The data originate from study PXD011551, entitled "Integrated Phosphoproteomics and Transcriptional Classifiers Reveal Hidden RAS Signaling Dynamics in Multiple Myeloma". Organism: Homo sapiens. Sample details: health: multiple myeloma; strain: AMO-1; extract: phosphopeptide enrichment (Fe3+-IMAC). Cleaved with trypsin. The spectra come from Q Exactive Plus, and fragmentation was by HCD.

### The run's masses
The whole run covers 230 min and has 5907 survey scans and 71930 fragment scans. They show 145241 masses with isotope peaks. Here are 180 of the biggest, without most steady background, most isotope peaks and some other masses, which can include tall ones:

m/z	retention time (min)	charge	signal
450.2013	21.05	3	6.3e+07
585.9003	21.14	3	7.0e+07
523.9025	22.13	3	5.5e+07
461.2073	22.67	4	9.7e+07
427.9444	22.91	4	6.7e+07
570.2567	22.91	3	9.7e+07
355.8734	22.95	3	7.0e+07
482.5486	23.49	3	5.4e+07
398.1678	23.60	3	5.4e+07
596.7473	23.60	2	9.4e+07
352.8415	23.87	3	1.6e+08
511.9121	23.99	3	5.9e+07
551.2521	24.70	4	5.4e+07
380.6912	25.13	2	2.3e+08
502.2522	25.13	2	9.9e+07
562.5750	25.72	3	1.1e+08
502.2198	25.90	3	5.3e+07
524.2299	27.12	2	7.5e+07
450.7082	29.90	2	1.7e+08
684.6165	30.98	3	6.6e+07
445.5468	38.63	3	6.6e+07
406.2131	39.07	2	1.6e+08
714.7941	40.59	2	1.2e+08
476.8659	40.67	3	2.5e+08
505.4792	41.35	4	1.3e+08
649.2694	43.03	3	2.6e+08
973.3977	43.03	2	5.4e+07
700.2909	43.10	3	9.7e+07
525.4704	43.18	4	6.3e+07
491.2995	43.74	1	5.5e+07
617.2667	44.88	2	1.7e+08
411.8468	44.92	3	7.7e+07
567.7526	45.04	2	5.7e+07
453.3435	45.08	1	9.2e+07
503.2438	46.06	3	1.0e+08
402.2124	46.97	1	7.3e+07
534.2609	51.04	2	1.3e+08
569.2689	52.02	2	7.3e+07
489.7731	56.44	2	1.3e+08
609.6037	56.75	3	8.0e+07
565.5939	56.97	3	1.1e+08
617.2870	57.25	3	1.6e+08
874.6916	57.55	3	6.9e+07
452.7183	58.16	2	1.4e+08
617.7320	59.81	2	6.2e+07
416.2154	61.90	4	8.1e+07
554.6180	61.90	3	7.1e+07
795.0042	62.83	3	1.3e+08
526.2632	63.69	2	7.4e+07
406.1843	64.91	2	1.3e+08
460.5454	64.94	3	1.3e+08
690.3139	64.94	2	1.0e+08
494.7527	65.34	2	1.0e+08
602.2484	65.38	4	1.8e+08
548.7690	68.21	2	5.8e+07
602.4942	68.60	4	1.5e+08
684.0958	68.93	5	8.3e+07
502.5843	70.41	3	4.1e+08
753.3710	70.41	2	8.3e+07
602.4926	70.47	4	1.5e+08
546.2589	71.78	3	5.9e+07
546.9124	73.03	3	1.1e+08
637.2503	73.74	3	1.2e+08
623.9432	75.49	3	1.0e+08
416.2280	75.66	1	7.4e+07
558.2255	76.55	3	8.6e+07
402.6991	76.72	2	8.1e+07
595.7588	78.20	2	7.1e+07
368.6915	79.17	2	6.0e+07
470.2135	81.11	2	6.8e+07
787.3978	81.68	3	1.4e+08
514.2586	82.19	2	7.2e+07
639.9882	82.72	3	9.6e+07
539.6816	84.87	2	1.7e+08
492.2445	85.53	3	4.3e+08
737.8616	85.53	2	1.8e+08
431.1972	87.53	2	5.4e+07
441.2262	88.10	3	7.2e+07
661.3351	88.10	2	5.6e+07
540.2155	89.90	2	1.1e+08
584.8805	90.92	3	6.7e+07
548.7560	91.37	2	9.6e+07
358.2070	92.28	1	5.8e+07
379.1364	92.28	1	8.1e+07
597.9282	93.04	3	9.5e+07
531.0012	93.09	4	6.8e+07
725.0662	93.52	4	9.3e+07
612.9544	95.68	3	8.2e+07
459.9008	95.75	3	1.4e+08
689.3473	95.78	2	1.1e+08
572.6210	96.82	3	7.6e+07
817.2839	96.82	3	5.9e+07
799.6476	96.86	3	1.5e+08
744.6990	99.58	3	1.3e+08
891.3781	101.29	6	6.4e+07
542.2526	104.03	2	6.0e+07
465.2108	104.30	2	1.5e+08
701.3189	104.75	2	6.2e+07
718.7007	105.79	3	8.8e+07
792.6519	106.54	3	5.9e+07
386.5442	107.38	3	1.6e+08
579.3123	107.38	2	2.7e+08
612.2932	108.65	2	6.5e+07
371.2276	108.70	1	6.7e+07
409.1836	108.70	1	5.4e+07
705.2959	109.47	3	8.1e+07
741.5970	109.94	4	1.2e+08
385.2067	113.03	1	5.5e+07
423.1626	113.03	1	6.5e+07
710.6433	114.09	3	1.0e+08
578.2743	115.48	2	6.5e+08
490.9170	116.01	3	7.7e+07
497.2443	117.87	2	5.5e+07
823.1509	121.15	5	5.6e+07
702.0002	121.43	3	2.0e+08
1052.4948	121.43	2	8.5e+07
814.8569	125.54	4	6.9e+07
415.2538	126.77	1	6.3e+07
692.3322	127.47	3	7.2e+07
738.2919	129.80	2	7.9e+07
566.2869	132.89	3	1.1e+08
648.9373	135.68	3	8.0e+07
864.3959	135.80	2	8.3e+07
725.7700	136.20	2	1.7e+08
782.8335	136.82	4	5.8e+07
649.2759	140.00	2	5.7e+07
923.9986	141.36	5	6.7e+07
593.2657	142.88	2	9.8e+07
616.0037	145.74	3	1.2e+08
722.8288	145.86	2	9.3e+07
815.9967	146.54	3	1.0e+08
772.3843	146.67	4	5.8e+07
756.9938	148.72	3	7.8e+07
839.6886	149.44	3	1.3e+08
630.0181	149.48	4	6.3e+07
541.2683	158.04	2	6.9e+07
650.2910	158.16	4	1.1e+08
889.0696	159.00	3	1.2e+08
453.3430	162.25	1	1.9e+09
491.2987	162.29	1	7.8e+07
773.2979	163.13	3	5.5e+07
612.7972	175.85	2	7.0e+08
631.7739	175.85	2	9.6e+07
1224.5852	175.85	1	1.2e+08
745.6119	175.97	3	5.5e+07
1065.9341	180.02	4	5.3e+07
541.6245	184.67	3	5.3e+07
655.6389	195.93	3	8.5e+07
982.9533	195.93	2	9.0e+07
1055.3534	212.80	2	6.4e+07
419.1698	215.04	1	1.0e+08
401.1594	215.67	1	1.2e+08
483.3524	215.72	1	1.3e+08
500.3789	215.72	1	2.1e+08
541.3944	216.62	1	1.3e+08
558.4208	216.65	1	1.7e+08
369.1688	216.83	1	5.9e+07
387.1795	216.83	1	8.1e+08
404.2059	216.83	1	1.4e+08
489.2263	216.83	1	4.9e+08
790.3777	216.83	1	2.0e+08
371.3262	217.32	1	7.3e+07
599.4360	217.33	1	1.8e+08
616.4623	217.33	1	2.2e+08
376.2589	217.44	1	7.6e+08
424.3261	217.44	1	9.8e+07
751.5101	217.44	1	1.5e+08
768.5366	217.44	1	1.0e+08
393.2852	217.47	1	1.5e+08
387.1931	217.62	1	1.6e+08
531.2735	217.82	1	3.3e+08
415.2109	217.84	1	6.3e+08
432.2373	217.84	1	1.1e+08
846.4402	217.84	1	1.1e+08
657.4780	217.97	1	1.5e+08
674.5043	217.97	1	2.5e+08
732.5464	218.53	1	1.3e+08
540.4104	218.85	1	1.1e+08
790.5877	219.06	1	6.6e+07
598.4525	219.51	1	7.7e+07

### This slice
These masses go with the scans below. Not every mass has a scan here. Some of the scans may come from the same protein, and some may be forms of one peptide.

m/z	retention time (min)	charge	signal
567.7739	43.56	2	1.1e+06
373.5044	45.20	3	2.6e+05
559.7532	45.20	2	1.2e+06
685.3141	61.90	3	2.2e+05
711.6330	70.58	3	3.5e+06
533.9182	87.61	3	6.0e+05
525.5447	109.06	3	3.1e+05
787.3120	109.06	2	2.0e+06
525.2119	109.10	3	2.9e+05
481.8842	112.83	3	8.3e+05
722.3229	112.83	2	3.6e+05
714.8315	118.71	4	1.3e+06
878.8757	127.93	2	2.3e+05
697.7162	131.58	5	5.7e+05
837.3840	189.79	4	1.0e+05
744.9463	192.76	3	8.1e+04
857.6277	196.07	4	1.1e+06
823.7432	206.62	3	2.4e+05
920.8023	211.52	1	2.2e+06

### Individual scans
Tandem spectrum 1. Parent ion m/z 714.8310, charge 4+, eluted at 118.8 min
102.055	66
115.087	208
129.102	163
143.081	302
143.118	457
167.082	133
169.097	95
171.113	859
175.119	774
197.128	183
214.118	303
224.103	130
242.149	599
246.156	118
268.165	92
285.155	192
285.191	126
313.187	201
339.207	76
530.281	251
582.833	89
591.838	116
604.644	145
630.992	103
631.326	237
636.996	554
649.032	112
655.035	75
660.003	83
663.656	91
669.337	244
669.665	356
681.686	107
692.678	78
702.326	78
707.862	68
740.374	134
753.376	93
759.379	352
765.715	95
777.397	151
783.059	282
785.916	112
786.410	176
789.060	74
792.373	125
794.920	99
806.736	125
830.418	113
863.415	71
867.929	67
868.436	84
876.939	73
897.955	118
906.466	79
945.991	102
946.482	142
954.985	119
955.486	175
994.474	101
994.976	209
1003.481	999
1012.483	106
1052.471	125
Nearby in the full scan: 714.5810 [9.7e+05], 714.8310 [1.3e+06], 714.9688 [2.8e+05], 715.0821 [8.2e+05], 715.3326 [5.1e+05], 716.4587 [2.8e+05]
Sequence: VAAAAGSGPS[Phospho]PPGS[Phospho]PGHDRERQPLLDR picked at isotope +1 (65%); or VAAAAGS[Phospho]GPSPPGS[Phospho]PGHDRERQPLLDR picked at isotope +1 (10%)
These differ only in where the modification sits.
Fragment ions (best match):
  102.055 imm E
  143.118 a2
  171.113 b2
  175.119 y1
  214.118 int. AAA
  242.149 b3
  285.155 int. AAAA
  285.191 a4
  313.187 b4
  530.281 y13^3+
  582.833 y9-H2O^2+
  591.838 y9^2+
  785.916 y13-H2O^2+
  786.410 y13-NH3^2+
  794.920 y13^2+
  906.466 y16-H3PO4^2+
  954.985 y17-H3PO4^2+
  955.486 y17-H3PO4^2+ isotope
  994.976 y17-H2O^2+

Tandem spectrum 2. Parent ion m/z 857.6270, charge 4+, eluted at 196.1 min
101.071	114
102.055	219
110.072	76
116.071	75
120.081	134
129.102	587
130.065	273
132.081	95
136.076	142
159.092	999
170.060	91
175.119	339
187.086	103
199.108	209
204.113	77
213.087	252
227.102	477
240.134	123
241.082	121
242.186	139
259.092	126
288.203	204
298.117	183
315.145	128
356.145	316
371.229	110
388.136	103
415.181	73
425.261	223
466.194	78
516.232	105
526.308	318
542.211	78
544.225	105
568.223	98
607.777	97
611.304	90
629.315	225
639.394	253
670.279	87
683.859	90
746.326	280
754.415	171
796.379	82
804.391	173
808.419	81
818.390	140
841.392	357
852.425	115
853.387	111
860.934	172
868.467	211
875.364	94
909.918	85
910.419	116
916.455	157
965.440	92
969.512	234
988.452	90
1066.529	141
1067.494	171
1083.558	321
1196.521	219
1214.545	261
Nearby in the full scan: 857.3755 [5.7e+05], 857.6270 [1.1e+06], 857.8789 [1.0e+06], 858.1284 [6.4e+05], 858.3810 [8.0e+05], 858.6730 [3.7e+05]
Sequence: IKEEEPDPEEWQLS[Phospho]GDS[Phospho]TLNTNDLTHLR picked at isotope +1 (80%); or IKEEEPDPEEWQLS[Phospho]GDST[Phospho]LNTNDLTHLR picked at isotope +1 (20%)
These differ only in where the modification sits.
Fragment ions (best match):
  101.071 imm Q
  102.055 imm E
  110.072 imm H
  159.092 imm W
  175.119 y1
  199.108 int. EP-CO
  213.087 int. PD
  227.102 int. EP
  241.082 int. EE-H2O
  242.186 b2
  259.092 int. EE
  288.203 y2
  315.145 int. WQ
  356.145 int. EEP
  371.229 b3
  388.136 int. EEE
  425.261 y3
  516.232 int. KEEE
  526.308 y4
  568.223 int. PDPEE
  611.304 b5-H2O
  629.315 b5
  639.394 y5
  670.279 int. PEEWQ
  683.859 y12-H3PO4^2+
  754.415 y6
  841.392 b7
  853.387 y15-H3PO4^2+
  868.467 y7
  909.918 y16-H3PO4^2+
  910.419 y16-H3PO4^2+ isotope
  969.512 y8
  1066.529 y9-NH3
  1067.494 b9
  1083.558 y9
  1196.521 b10

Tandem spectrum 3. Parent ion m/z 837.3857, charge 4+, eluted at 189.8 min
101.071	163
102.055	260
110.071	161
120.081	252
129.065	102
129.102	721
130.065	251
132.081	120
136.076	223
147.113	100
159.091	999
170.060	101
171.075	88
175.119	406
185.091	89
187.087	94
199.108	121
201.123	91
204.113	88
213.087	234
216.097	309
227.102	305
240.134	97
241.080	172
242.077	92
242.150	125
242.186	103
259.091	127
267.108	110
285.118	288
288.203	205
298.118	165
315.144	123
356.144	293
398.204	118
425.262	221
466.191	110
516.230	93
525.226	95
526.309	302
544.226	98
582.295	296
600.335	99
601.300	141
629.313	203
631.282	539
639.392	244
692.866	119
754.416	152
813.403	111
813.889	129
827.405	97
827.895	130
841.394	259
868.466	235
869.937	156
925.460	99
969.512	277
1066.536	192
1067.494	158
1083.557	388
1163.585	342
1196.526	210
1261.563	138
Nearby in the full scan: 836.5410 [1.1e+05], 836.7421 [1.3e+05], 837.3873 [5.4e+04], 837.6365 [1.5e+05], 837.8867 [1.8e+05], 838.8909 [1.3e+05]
Sequence: IKEEEPDPEEWQLS[Phospho]GDSTLNTNDLTHLR (90%); or IKEEEPDPEEWQLSGDS[Phospho]TLNTNDLTHLR (5%)
These differ only in where the modification sits.
Fragment ions (best match):
  101.071 imm Q
  102.055 imm E
  110.071 imm H
  159.091 imm W
  175.119 y1
  242.186 b2
  288.203 y2
  356.144 int. EEP
  425.262 y3
  516.230 int. KEEE
  526.309 y4
  629.313 b5
  639.392 y5
  692.866 y12^2+
  754.416 y6
  813.403 y15-H3PO4^2+
  841.394 b7
  868.466 y7
  869.937 y16-H3PO4^2+
  969.512 y8
  1066.536 y9-NH3
  1067.494 b9
  1083.557 y9
  1196.526 b10

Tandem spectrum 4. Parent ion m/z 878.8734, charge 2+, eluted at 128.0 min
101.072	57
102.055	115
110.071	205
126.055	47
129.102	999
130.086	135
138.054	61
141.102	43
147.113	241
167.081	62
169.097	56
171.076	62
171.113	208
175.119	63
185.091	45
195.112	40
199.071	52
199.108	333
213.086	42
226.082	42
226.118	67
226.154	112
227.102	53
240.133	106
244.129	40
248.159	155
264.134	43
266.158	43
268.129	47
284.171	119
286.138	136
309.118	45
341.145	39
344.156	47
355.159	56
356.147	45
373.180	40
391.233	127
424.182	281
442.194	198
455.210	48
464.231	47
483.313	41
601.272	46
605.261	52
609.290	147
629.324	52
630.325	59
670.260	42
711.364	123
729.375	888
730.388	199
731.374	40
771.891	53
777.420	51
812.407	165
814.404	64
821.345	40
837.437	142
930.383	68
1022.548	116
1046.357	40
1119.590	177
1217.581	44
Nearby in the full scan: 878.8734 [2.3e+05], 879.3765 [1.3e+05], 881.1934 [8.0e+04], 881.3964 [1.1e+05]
Sequence: TPSSS[Phospho]PPIT[Phospho]PPASETK (65%); or TPSS[Phospho]SPPIT[Phospho]PPASETK (25%); or TPS[Phospho]SSPPIT[Phospho]PPASETK (5%)
These differ only in where the modification sits.
Fragment ions (best match):
  102.055 imm E
  129.102 y1-H2O
  130.086 y1-NH3
  141.102 int. PA-CO
  147.113 y1
  167.081 int. PS-H2O
  169.097 int. PA
  171.113 a2
  185.091 int. PS
  195.112 int. PP
  199.108 b2
  248.159 y2
  268.129 b3-H2O
  286.138 b3
  355.159 b4-H2O
  442.194 b5-H3PO4
  464.231 y4
  609.290 y11^2+
  711.364 y7-H2O
  729.375 y7
  812.407 y8-H3PO4
  930.383 b9-H3PO4
  1022.548 y10-H3PO4
  1119.590 y11-H3PO4
  1217.581 y11

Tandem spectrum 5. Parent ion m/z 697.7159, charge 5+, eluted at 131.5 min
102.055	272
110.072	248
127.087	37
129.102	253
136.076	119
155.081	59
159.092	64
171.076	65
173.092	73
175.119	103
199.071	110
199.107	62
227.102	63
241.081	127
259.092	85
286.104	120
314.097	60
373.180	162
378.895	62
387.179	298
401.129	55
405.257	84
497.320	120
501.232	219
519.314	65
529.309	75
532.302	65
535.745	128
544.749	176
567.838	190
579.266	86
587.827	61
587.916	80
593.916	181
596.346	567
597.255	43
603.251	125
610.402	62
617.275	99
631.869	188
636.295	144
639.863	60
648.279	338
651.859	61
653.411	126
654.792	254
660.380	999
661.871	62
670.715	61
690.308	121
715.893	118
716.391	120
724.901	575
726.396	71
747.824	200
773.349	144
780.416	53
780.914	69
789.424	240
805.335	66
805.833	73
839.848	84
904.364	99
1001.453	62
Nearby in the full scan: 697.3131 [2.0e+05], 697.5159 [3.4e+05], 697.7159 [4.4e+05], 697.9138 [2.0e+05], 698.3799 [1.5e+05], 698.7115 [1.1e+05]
Sequence: RGMAYGHIDSYGADDS[Phospho]EEEGAGPVERPPVRGK picked at isotope +2 (98%)
Fragment ions:
  102.055 imm E
  110.072 imm H
  127.087 int. GP-CO
  129.102 y1-H2O
  136.076 imm Y
  155.081 int. GP
  173.092 b3^2+
  241.081 int. EE-H2O
  259.092 int. EE
  378.895 y10^3+
  387.179 b7^2+
  405.257 y7^2+
  501.232 b9^2+
  519.314 y9^2+
  535.745 b10-H2O^2+
  544.749 b10^2+
  567.838 y10^2+
  579.266 b5
  587.827 y11-NH3^2+
  596.346 y11^2+
  617.275 b11-H2O^2+
  631.869 y12^2+
  636.295 b6
  651.859 y13-NH3^2+
  653.411 y6
  654.792 b12^2+
  660.380 y13^2+
  690.308 b13^2+
  715.893 y14-H2O^2+
  716.391 y14-NH3^2+
  724.901 y14^2+
  747.824 b14^2+
  773.349 b7
  780.416 y15-H2O^2+
  780.914 y15-NH3^2+
  789.424 y15^2+
  805.335 b15^2+
  805.833 b15^2+ isotope
  839.848 b16-H3PO4^2+
  904.364 b17-H3PO4^2+
  1001.453 b9

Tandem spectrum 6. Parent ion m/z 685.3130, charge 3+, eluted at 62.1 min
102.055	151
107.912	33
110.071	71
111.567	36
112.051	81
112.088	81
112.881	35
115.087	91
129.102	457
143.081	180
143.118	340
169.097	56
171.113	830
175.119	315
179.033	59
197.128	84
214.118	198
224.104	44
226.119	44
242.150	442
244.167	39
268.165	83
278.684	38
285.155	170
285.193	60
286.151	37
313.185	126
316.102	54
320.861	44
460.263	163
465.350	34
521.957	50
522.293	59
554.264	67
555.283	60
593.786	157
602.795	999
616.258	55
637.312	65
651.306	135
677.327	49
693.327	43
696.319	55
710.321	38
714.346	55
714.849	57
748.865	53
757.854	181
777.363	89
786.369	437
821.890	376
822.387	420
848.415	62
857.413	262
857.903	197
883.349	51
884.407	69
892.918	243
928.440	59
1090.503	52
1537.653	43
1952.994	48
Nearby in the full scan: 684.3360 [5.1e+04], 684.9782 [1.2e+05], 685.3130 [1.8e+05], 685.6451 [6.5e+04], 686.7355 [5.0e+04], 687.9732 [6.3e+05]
Sequence: VAAAAGSGPS[Phospho]PPGSPGHDRER picked at isotope +1 (98%)
Fragment ions:
  102.055 imm E
  110.071 imm H
  112.088 imm R-NH3
  115.087 int. AA-CO
  143.081 int. AA
  143.118 a2
  171.113 b2
  175.119 y1
  214.118 int. AAA
  242.150 b3
  285.155 int. AAAA
  285.193 a4
  286.151 y2-H2O
  313.185 b4
  460.263 y3
  554.264 y10^2+
  593.786 y11-H2O^2+
  602.795 y11^2+
  714.346 y14-H3PO4^2+
  714.849 y14-H3PO4^2+ isotope
  757.854 y15-H3PO4^2+
  786.369 y16-H3PO4^2+
  821.890 y17-H3PO4^2+
  822.387 y17-H3PO4^2+ isotope
  857.413 y18-H3PO4^2+
  892.918 y19-H3PO4^2+
  928.440 y20-H3PO4^2+
  1090.503 y10-NH3

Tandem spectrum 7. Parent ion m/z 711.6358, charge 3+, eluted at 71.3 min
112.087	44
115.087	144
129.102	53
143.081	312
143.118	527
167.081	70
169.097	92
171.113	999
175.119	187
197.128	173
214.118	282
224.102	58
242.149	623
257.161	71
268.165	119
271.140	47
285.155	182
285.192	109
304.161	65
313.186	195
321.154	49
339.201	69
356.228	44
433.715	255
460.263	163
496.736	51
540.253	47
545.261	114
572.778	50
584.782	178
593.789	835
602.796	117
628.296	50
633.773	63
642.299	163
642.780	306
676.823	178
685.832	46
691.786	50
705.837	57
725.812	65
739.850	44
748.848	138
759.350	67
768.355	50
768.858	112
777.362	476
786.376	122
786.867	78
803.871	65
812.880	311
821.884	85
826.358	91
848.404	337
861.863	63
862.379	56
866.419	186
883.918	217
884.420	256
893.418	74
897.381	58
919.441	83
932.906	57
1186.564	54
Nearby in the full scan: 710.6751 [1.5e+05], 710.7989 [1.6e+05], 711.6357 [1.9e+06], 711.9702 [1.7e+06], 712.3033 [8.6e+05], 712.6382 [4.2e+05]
Sequence: VAAAAGSGPS[Phospho]PPGS[Phospho]PGHDRER (80%); or VAAAAGS[Phospho]GPSPPGS[Phospho]PGHDRER (20%)
These differ only in where the modification sits.
Fragment ions (best match):
  112.087 imm R-NH3
  115.087 int. AA-CO
  143.081 int. AA
  143.118 a2
  171.113 b2
  175.119 y1
  214.118 int. AAA
  242.149 b3
  271.140 int. AAAG
  285.155 int. AAAA
  285.192 a4
  304.161 y2
  313.186 b4
  433.715 y7^2+
  460.263 y3
  496.736 y9-H3PO4^2+
  545.261 y10-H3PO4^2+
  593.789 y11-H3PO4^2+
  633.773 y11-H2O^2+
  642.780 y11^2+
  725.812 y13-H3PO4^2+
  826.358 y16-H3PO4^2+
  848.404 y7-H2O
  861.863 y17-H3PO4^2+
  866.419 y7
  897.381 y18-H3PO4^2+
  932.906 y19-H3PO4^2+
  1186.564 y11-H3PO4

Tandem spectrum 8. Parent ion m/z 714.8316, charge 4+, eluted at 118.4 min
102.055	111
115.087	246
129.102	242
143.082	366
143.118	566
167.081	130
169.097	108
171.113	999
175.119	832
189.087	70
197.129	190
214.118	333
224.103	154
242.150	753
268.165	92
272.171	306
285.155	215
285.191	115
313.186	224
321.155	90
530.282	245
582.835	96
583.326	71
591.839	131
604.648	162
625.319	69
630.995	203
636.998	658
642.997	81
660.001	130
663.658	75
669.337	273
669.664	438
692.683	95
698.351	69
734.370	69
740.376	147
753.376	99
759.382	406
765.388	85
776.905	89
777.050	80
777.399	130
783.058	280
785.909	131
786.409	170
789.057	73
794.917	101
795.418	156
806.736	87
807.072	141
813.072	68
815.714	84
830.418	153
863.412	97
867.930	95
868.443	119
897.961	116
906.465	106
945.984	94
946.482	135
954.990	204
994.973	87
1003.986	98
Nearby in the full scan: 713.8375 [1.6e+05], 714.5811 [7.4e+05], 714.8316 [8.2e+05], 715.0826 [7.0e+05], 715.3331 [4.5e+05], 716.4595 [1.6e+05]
Sequence: VAAAAGSGPS[Phospho]PPGS[Phospho]PGHDRERQPLLDR picked at isotope +1 (75%); or VAAAAGS[Phospho]GPSPPGS[Phospho]PGHDRERQPLLDR picked at isotope +1 (15%)
These differ only in where the modification sits.
Fragment ions (best match):
  102.055 imm E
  115.087 int. AA-CO
  143.082 int. AA
  143.118 a2
  171.113 b2
  175.119 y1
  214.118 int. AAA
  242.150 b3
  285.155 int. AAAA
  285.191 a4
  313.186 b4
  530.282 y13^3+
  582.835 y9-H2O^2+
  583.326 y9-NH3^2+
  591.839 y9^2+
  785.909 y13-H2O^2+
  786.409 y13-NH3^2+
  794.917 y13^2+
  795.418 y13^2+ isotope
  906.465 y16-H3PO4^2+
  954.990 y17-H3PO4^2+
  994.973 y17-H2O^2+
  1003.986 y17^2+

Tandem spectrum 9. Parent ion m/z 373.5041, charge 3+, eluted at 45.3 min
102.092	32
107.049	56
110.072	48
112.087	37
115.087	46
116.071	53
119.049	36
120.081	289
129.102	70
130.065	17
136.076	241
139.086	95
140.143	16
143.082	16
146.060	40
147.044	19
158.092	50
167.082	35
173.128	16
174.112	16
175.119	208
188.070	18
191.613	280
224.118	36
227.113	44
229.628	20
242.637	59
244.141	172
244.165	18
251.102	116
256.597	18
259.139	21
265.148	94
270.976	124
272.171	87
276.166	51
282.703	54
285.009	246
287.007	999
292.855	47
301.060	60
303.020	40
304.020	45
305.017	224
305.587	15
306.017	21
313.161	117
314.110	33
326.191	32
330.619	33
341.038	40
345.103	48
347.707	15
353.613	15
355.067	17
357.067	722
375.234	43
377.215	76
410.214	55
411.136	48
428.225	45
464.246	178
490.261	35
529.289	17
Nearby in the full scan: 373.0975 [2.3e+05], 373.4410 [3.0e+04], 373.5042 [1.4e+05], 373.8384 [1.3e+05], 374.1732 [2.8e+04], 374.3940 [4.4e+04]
Sequence: SRS[Phospho]PFSTTR (98%)
Fragment ions:
  112.087 imm R-NH3
  120.081 imm F
  158.092 y1-NH3
  175.119 y1
  227.113 b2-NH3
  244.141 b2
  259.139 y2-NH3
  276.166 y2
  313.161 b3-H3PO4
  377.215 y3
  410.214 b4-H3PO4
  411.136 b3
  464.246 y4

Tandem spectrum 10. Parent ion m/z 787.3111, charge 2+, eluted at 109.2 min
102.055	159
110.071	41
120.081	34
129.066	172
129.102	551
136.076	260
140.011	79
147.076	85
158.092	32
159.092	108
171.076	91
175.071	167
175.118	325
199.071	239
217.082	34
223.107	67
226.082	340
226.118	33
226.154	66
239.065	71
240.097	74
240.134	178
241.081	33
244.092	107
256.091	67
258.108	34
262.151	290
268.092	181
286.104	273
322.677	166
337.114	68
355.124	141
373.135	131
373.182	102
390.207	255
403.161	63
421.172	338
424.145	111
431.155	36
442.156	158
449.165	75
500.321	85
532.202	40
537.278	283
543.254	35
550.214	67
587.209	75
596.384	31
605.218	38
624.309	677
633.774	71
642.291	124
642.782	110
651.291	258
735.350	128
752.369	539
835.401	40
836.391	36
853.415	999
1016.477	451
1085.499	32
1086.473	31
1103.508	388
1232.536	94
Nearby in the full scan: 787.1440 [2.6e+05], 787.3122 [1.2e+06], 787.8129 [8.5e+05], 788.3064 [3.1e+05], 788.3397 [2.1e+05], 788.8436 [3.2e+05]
Sequence: SSS[Phospho]ESYTQSFQSR (98%)
Fragment ions:
  102.055 imm E
  120.081 imm F
  136.076 imm Y
  147.076 a2
  158.092 y1-NH3
  175.071 b2
  175.118 y1
  199.071 int. ES-H2O
  217.082 int. ES
  244.092 b3-H3PO4
  262.151 y2
  373.135 b4-H3PO4
  373.182 y3-NH3
  390.207 y3
  537.278 y4
  543.254 y9-H2O^2+
  624.309 y5
  651.291 y11-H3PO4^2+
  752.369 y6
  835.401 y7-H2O
  836.391 y7-NH3
  853.415 y7
  1016.477 y8
  1085.499 y9-H2O
  1086.473 y9-NH3
  1103.508 y9

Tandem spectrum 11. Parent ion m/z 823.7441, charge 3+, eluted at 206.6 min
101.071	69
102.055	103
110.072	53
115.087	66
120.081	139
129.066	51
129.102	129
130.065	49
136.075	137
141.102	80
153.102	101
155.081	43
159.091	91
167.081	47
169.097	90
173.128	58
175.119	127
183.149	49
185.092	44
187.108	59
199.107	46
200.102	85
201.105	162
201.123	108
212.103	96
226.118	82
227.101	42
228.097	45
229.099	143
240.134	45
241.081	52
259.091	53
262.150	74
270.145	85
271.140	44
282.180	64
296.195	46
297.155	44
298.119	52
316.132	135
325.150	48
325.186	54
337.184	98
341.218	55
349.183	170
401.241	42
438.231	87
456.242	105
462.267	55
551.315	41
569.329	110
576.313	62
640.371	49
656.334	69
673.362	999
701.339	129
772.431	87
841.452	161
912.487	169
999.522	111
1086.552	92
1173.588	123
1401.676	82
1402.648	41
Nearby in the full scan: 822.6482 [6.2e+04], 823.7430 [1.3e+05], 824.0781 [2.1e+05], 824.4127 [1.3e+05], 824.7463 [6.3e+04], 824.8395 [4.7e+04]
Sequence: LSVSSLLAAGAPMSSSAS[Phospho]VPNLSSR (98%)
Fragment ions:
  101.071 int. AG-CO
  129.066 int. AG
  141.102 int. AP-CO
  169.097 int. AP
  173.128 a2
  175.119 y1
  187.108 int. SV
  200.102 int. AAG
  201.105 int. PM-CO
  201.123 b2
  212.103 int. PN
  226.118 int. GAP
  229.099 int. PM
  262.150 y2
  271.140 int. AAGA
  282.180 b3-H2O
  297.155 int. AGAP
  298.119 int. PMS-H2O
  316.132 int. PMS
  325.186 int. PNL
  337.184 y6^2+
  349.183 y3
  401.241 int. SSLL
  456.242 b5-H2O
  462.267 y4
  569.329 b6-H2O
  576.313 y5
  656.334 y6-NH3
  673.362 y6
  701.339 y14-H3PO4^2+
  772.431 y7
  841.452 y8-H3PO4
  912.487 y9-H3PO4
  999.522 y10-H3PO4
  1086.552 y11-H3PO4
  1173.588 y12-H3PO4
  1401.676 y14-H3PO4

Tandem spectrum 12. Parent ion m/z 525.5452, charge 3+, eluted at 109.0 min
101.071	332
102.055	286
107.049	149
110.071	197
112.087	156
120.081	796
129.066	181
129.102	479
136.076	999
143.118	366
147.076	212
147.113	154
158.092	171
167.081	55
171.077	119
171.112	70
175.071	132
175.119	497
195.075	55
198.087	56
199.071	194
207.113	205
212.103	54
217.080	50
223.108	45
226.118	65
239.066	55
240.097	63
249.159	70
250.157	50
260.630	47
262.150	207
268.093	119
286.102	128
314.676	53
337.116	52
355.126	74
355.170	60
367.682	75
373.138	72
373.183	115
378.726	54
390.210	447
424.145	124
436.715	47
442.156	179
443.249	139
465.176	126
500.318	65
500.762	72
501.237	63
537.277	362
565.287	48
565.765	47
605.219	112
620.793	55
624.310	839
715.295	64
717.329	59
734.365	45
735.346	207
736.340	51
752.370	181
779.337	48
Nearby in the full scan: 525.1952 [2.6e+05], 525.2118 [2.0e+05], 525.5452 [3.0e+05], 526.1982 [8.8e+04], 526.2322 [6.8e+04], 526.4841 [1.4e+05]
Sequence: SSSES[Phospho]YTQSFQSR picked at isotope +1 (45%); or SSS[Phospho]ESYTQSFQSR picked at isotope +1 (30%); or SSSESY[Phospho]TQSFQSR picked at isotope +1 (15%); or SSSESYT[Phospho]QSFQSR picked at isotope +1 (5%)
These differ only in where the modification sits.
Fragment ions (best match):
  101.071 imm Q
  102.055 imm E
  112.087 imm R-NH3
  120.081 imm F
  136.076 imm Y
  147.076 a2
  158.092 y1-NH3
  175.071 b2
  175.119 y1
  199.071 int. SE-H2O
  217.080 int. SE
  260.630 y4-NH3^2+
  262.150 y2
  367.682 y6-H2O^2+
  373.138 b4-H2O
  373.183 y3-NH3
  390.210 y3
  537.277 y4
  624.310 y5
  734.365 y6-H2O
  735.346 y6-NH3
  752.370 y6

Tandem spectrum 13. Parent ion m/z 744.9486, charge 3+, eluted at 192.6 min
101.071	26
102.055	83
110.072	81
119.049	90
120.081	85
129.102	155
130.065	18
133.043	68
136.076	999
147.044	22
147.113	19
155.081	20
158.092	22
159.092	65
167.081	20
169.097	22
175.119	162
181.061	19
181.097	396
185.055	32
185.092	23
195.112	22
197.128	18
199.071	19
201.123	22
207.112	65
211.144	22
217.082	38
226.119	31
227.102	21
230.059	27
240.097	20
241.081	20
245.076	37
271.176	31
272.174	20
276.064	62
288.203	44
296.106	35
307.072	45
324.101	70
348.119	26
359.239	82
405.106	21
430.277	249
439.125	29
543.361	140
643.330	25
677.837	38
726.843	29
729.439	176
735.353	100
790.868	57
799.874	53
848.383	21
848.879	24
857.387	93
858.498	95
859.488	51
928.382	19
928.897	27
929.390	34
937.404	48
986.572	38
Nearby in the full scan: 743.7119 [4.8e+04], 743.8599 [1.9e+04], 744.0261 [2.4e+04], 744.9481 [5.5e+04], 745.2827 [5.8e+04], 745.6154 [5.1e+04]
Sequence: YC[Carbamidomethyl]DEDS[Phospho]DS[Phospho]DKEWIAALR (99%)
Fragment ions:
  102.055 imm E
  133.043 imm C(cam)
  136.076 imm Y
  158.092 y1-NH3
  159.092 imm W
  175.119 y1
  217.082 int. DE-CO
  245.076 int. DE
  271.176 y2-NH3
  276.064 int. C[Carbamidomethyl]D
  288.203 y2
  296.106 a2
  324.101 b2
  359.239 y3
  405.106 int. C[Carbamidomethyl]DE
  430.277 y4
  439.125 b3
  543.361 y5
  643.330 y11-H3PO4^2+
  729.439 y6
  986.572 y8

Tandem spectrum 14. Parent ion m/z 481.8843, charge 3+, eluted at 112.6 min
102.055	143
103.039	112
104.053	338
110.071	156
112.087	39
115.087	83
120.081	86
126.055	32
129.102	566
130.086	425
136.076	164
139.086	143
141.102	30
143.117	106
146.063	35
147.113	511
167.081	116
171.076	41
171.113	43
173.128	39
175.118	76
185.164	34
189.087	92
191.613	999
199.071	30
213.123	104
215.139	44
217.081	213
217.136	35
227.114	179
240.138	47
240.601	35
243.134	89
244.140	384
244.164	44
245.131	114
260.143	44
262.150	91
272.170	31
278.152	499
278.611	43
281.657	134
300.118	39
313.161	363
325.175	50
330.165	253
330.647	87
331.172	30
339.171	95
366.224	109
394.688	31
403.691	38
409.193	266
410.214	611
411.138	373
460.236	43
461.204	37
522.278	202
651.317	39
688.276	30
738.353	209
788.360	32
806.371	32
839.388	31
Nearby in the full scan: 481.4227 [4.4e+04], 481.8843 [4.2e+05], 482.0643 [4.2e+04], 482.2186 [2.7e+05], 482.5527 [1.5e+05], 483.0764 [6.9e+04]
Sequence: SRS[Phospho]PPTSELMMK (98%)
Fragment ions:
  102.055 imm E
  104.053 imm M
  112.087 imm R-NH3
  129.102 y1-H2O
  130.086 y1-NH3
  147.113 y1
  171.076 int. TS-H2O
  189.087 int. TS
  199.071 int. SE-H2O
  215.139 int. EL-CO
  217.081 int. SE
  217.136 int. LM-CO
  227.114 b2-NH3
  243.134 int. EL
  244.140 b2
  245.131 int. LM
  260.143 y2-H2O
  278.152 y2
  313.161 b3-H3PO4
  330.165 int. SEL
  409.193 y3
  410.214 b4-H3PO4
  411.138 b3
  461.204 int. SELM
  522.278 y4
  651.317 y5
  688.276 b6-H2O
  738.353 y6
  839.388 y7

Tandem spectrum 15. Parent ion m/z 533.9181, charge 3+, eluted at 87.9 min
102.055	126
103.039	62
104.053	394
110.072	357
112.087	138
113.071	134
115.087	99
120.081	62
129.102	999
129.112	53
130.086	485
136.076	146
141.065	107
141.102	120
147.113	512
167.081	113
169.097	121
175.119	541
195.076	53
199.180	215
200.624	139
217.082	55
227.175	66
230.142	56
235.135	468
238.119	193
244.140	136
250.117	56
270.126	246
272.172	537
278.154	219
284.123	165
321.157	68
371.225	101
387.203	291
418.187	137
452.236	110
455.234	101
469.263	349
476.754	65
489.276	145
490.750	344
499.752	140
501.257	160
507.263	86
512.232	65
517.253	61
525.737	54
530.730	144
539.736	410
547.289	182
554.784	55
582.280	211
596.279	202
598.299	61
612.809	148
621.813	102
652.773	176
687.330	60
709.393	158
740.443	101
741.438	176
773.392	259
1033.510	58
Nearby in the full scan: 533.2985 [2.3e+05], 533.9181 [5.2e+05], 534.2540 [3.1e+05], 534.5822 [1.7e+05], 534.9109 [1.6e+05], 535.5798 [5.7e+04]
Sequence: RSRS[Phospho]PPTSELMMK (98%)
Fragment ions:
  102.055 imm E
  104.053 imm M
  112.087 imm R-NH3
  129.102 y1-H2O
  129.112 a1
  130.086 y1-NH3
  147.113 y1
  200.624 b3^2+
  235.135 b4-H3PO4^2+
  244.140 b2
  278.154 y2
  284.123 b4^2+
  469.263 b4-H3PO4
  490.750 b9-H3PO4^2+
  501.257 p-H3PO4^3+
  512.232 int. PPTSE
  517.253 y9^2+
  530.730 b9-H2O^2+
  539.736 b9^2+
  547.289 b10-H3PO4^2+
  596.279 b10^2+
  612.809 b11-H3PO4^2+
  1033.510 y9

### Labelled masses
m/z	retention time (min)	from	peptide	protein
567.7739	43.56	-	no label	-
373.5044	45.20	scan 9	SRS[Phospho]PFSTTR	PJA1
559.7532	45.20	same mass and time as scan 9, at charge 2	SRS[Phospho]PFSTTR	PJA1
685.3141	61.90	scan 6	VAAAAGSGPS[Phospho]PPGSPGHDRER picked at isotope +1	PI4K2A
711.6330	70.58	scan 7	VAAAAGSGPS[Phospho]PPGS[Phospho]PGHDRER (site uncertain)	PI4K2A
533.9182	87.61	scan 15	RSRS[Phospho]PPTSELMMK	CPAP
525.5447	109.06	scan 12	SSSES[Phospho]YTQSFQSR picked at isotope +1 (site uncertain)	PI4K2A
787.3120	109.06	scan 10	SSS[Phospho]ESYTQSFQSR	PI4K2A
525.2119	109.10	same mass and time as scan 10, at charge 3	SSS[Phospho]ESYTQSFQSR	PI4K2A
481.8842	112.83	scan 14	SRS[Phospho]PPTSELMMK	CPAP
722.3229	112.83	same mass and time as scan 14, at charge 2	SRS[Phospho]PPTSELMMK	CPAP
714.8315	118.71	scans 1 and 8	VAAAAGSGPS[Phospho]PPGS[Phospho]PGHDRERQPLLDR picked at isotope +1 (site uncertain)	PI4K2A
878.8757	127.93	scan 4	TPSSS[Phospho]PPIT[Phospho]PPASETK (site uncertain)	DTL
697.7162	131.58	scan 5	RGMAYGHIDSYGADDS[Phospho]EEEGAGPVERPPVRGK picked at isotope +2	PJA1
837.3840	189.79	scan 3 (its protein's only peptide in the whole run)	IKEEEPDPEEWQLS[Phospho]GDSTLNTNDLTHLR (site uncertain)	SP3 (rests on one peptide)
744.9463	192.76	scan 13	YC[Carbamidomethyl]DEDS[Phospho]DS[Phospho]DKEWIAALR	PJA1
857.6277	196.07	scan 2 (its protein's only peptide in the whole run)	IKEEEPDPEEWQLS[Phospho]GDS[Phospho]TLNTNDLTHLR picked at isotope +1 (site uncertain)	SP3 (rests on one peptide)
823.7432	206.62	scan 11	LSVSSLLAAGAPMSSSAS[Phospho]VPNLSSR	HECTD1
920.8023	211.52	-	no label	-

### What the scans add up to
- Scans 5, 9 and 13: 3 peptides of E3 ubiquitin-protein ligase Praja-1 (PJA1, Q8NG27). These scans cover residues 68-76, 111-142 and 360-376 of its 643 residues.
- Scans 6, 7, 8, 10 and 12: 3 peptides of Phosphatidylinositol 4-kinase type 2-alpha (PI4K2A, Q9BTU6). These scans cover residues 38-64 and 460-472 of its 479 residues. Scan 1 may belong here too.
- Scans 14 and 15: 2 peptides of Centrosomal P4.1-associated protein (CPAP, Q9HC77). These scans cover residues 856-868 of its 1338 residues.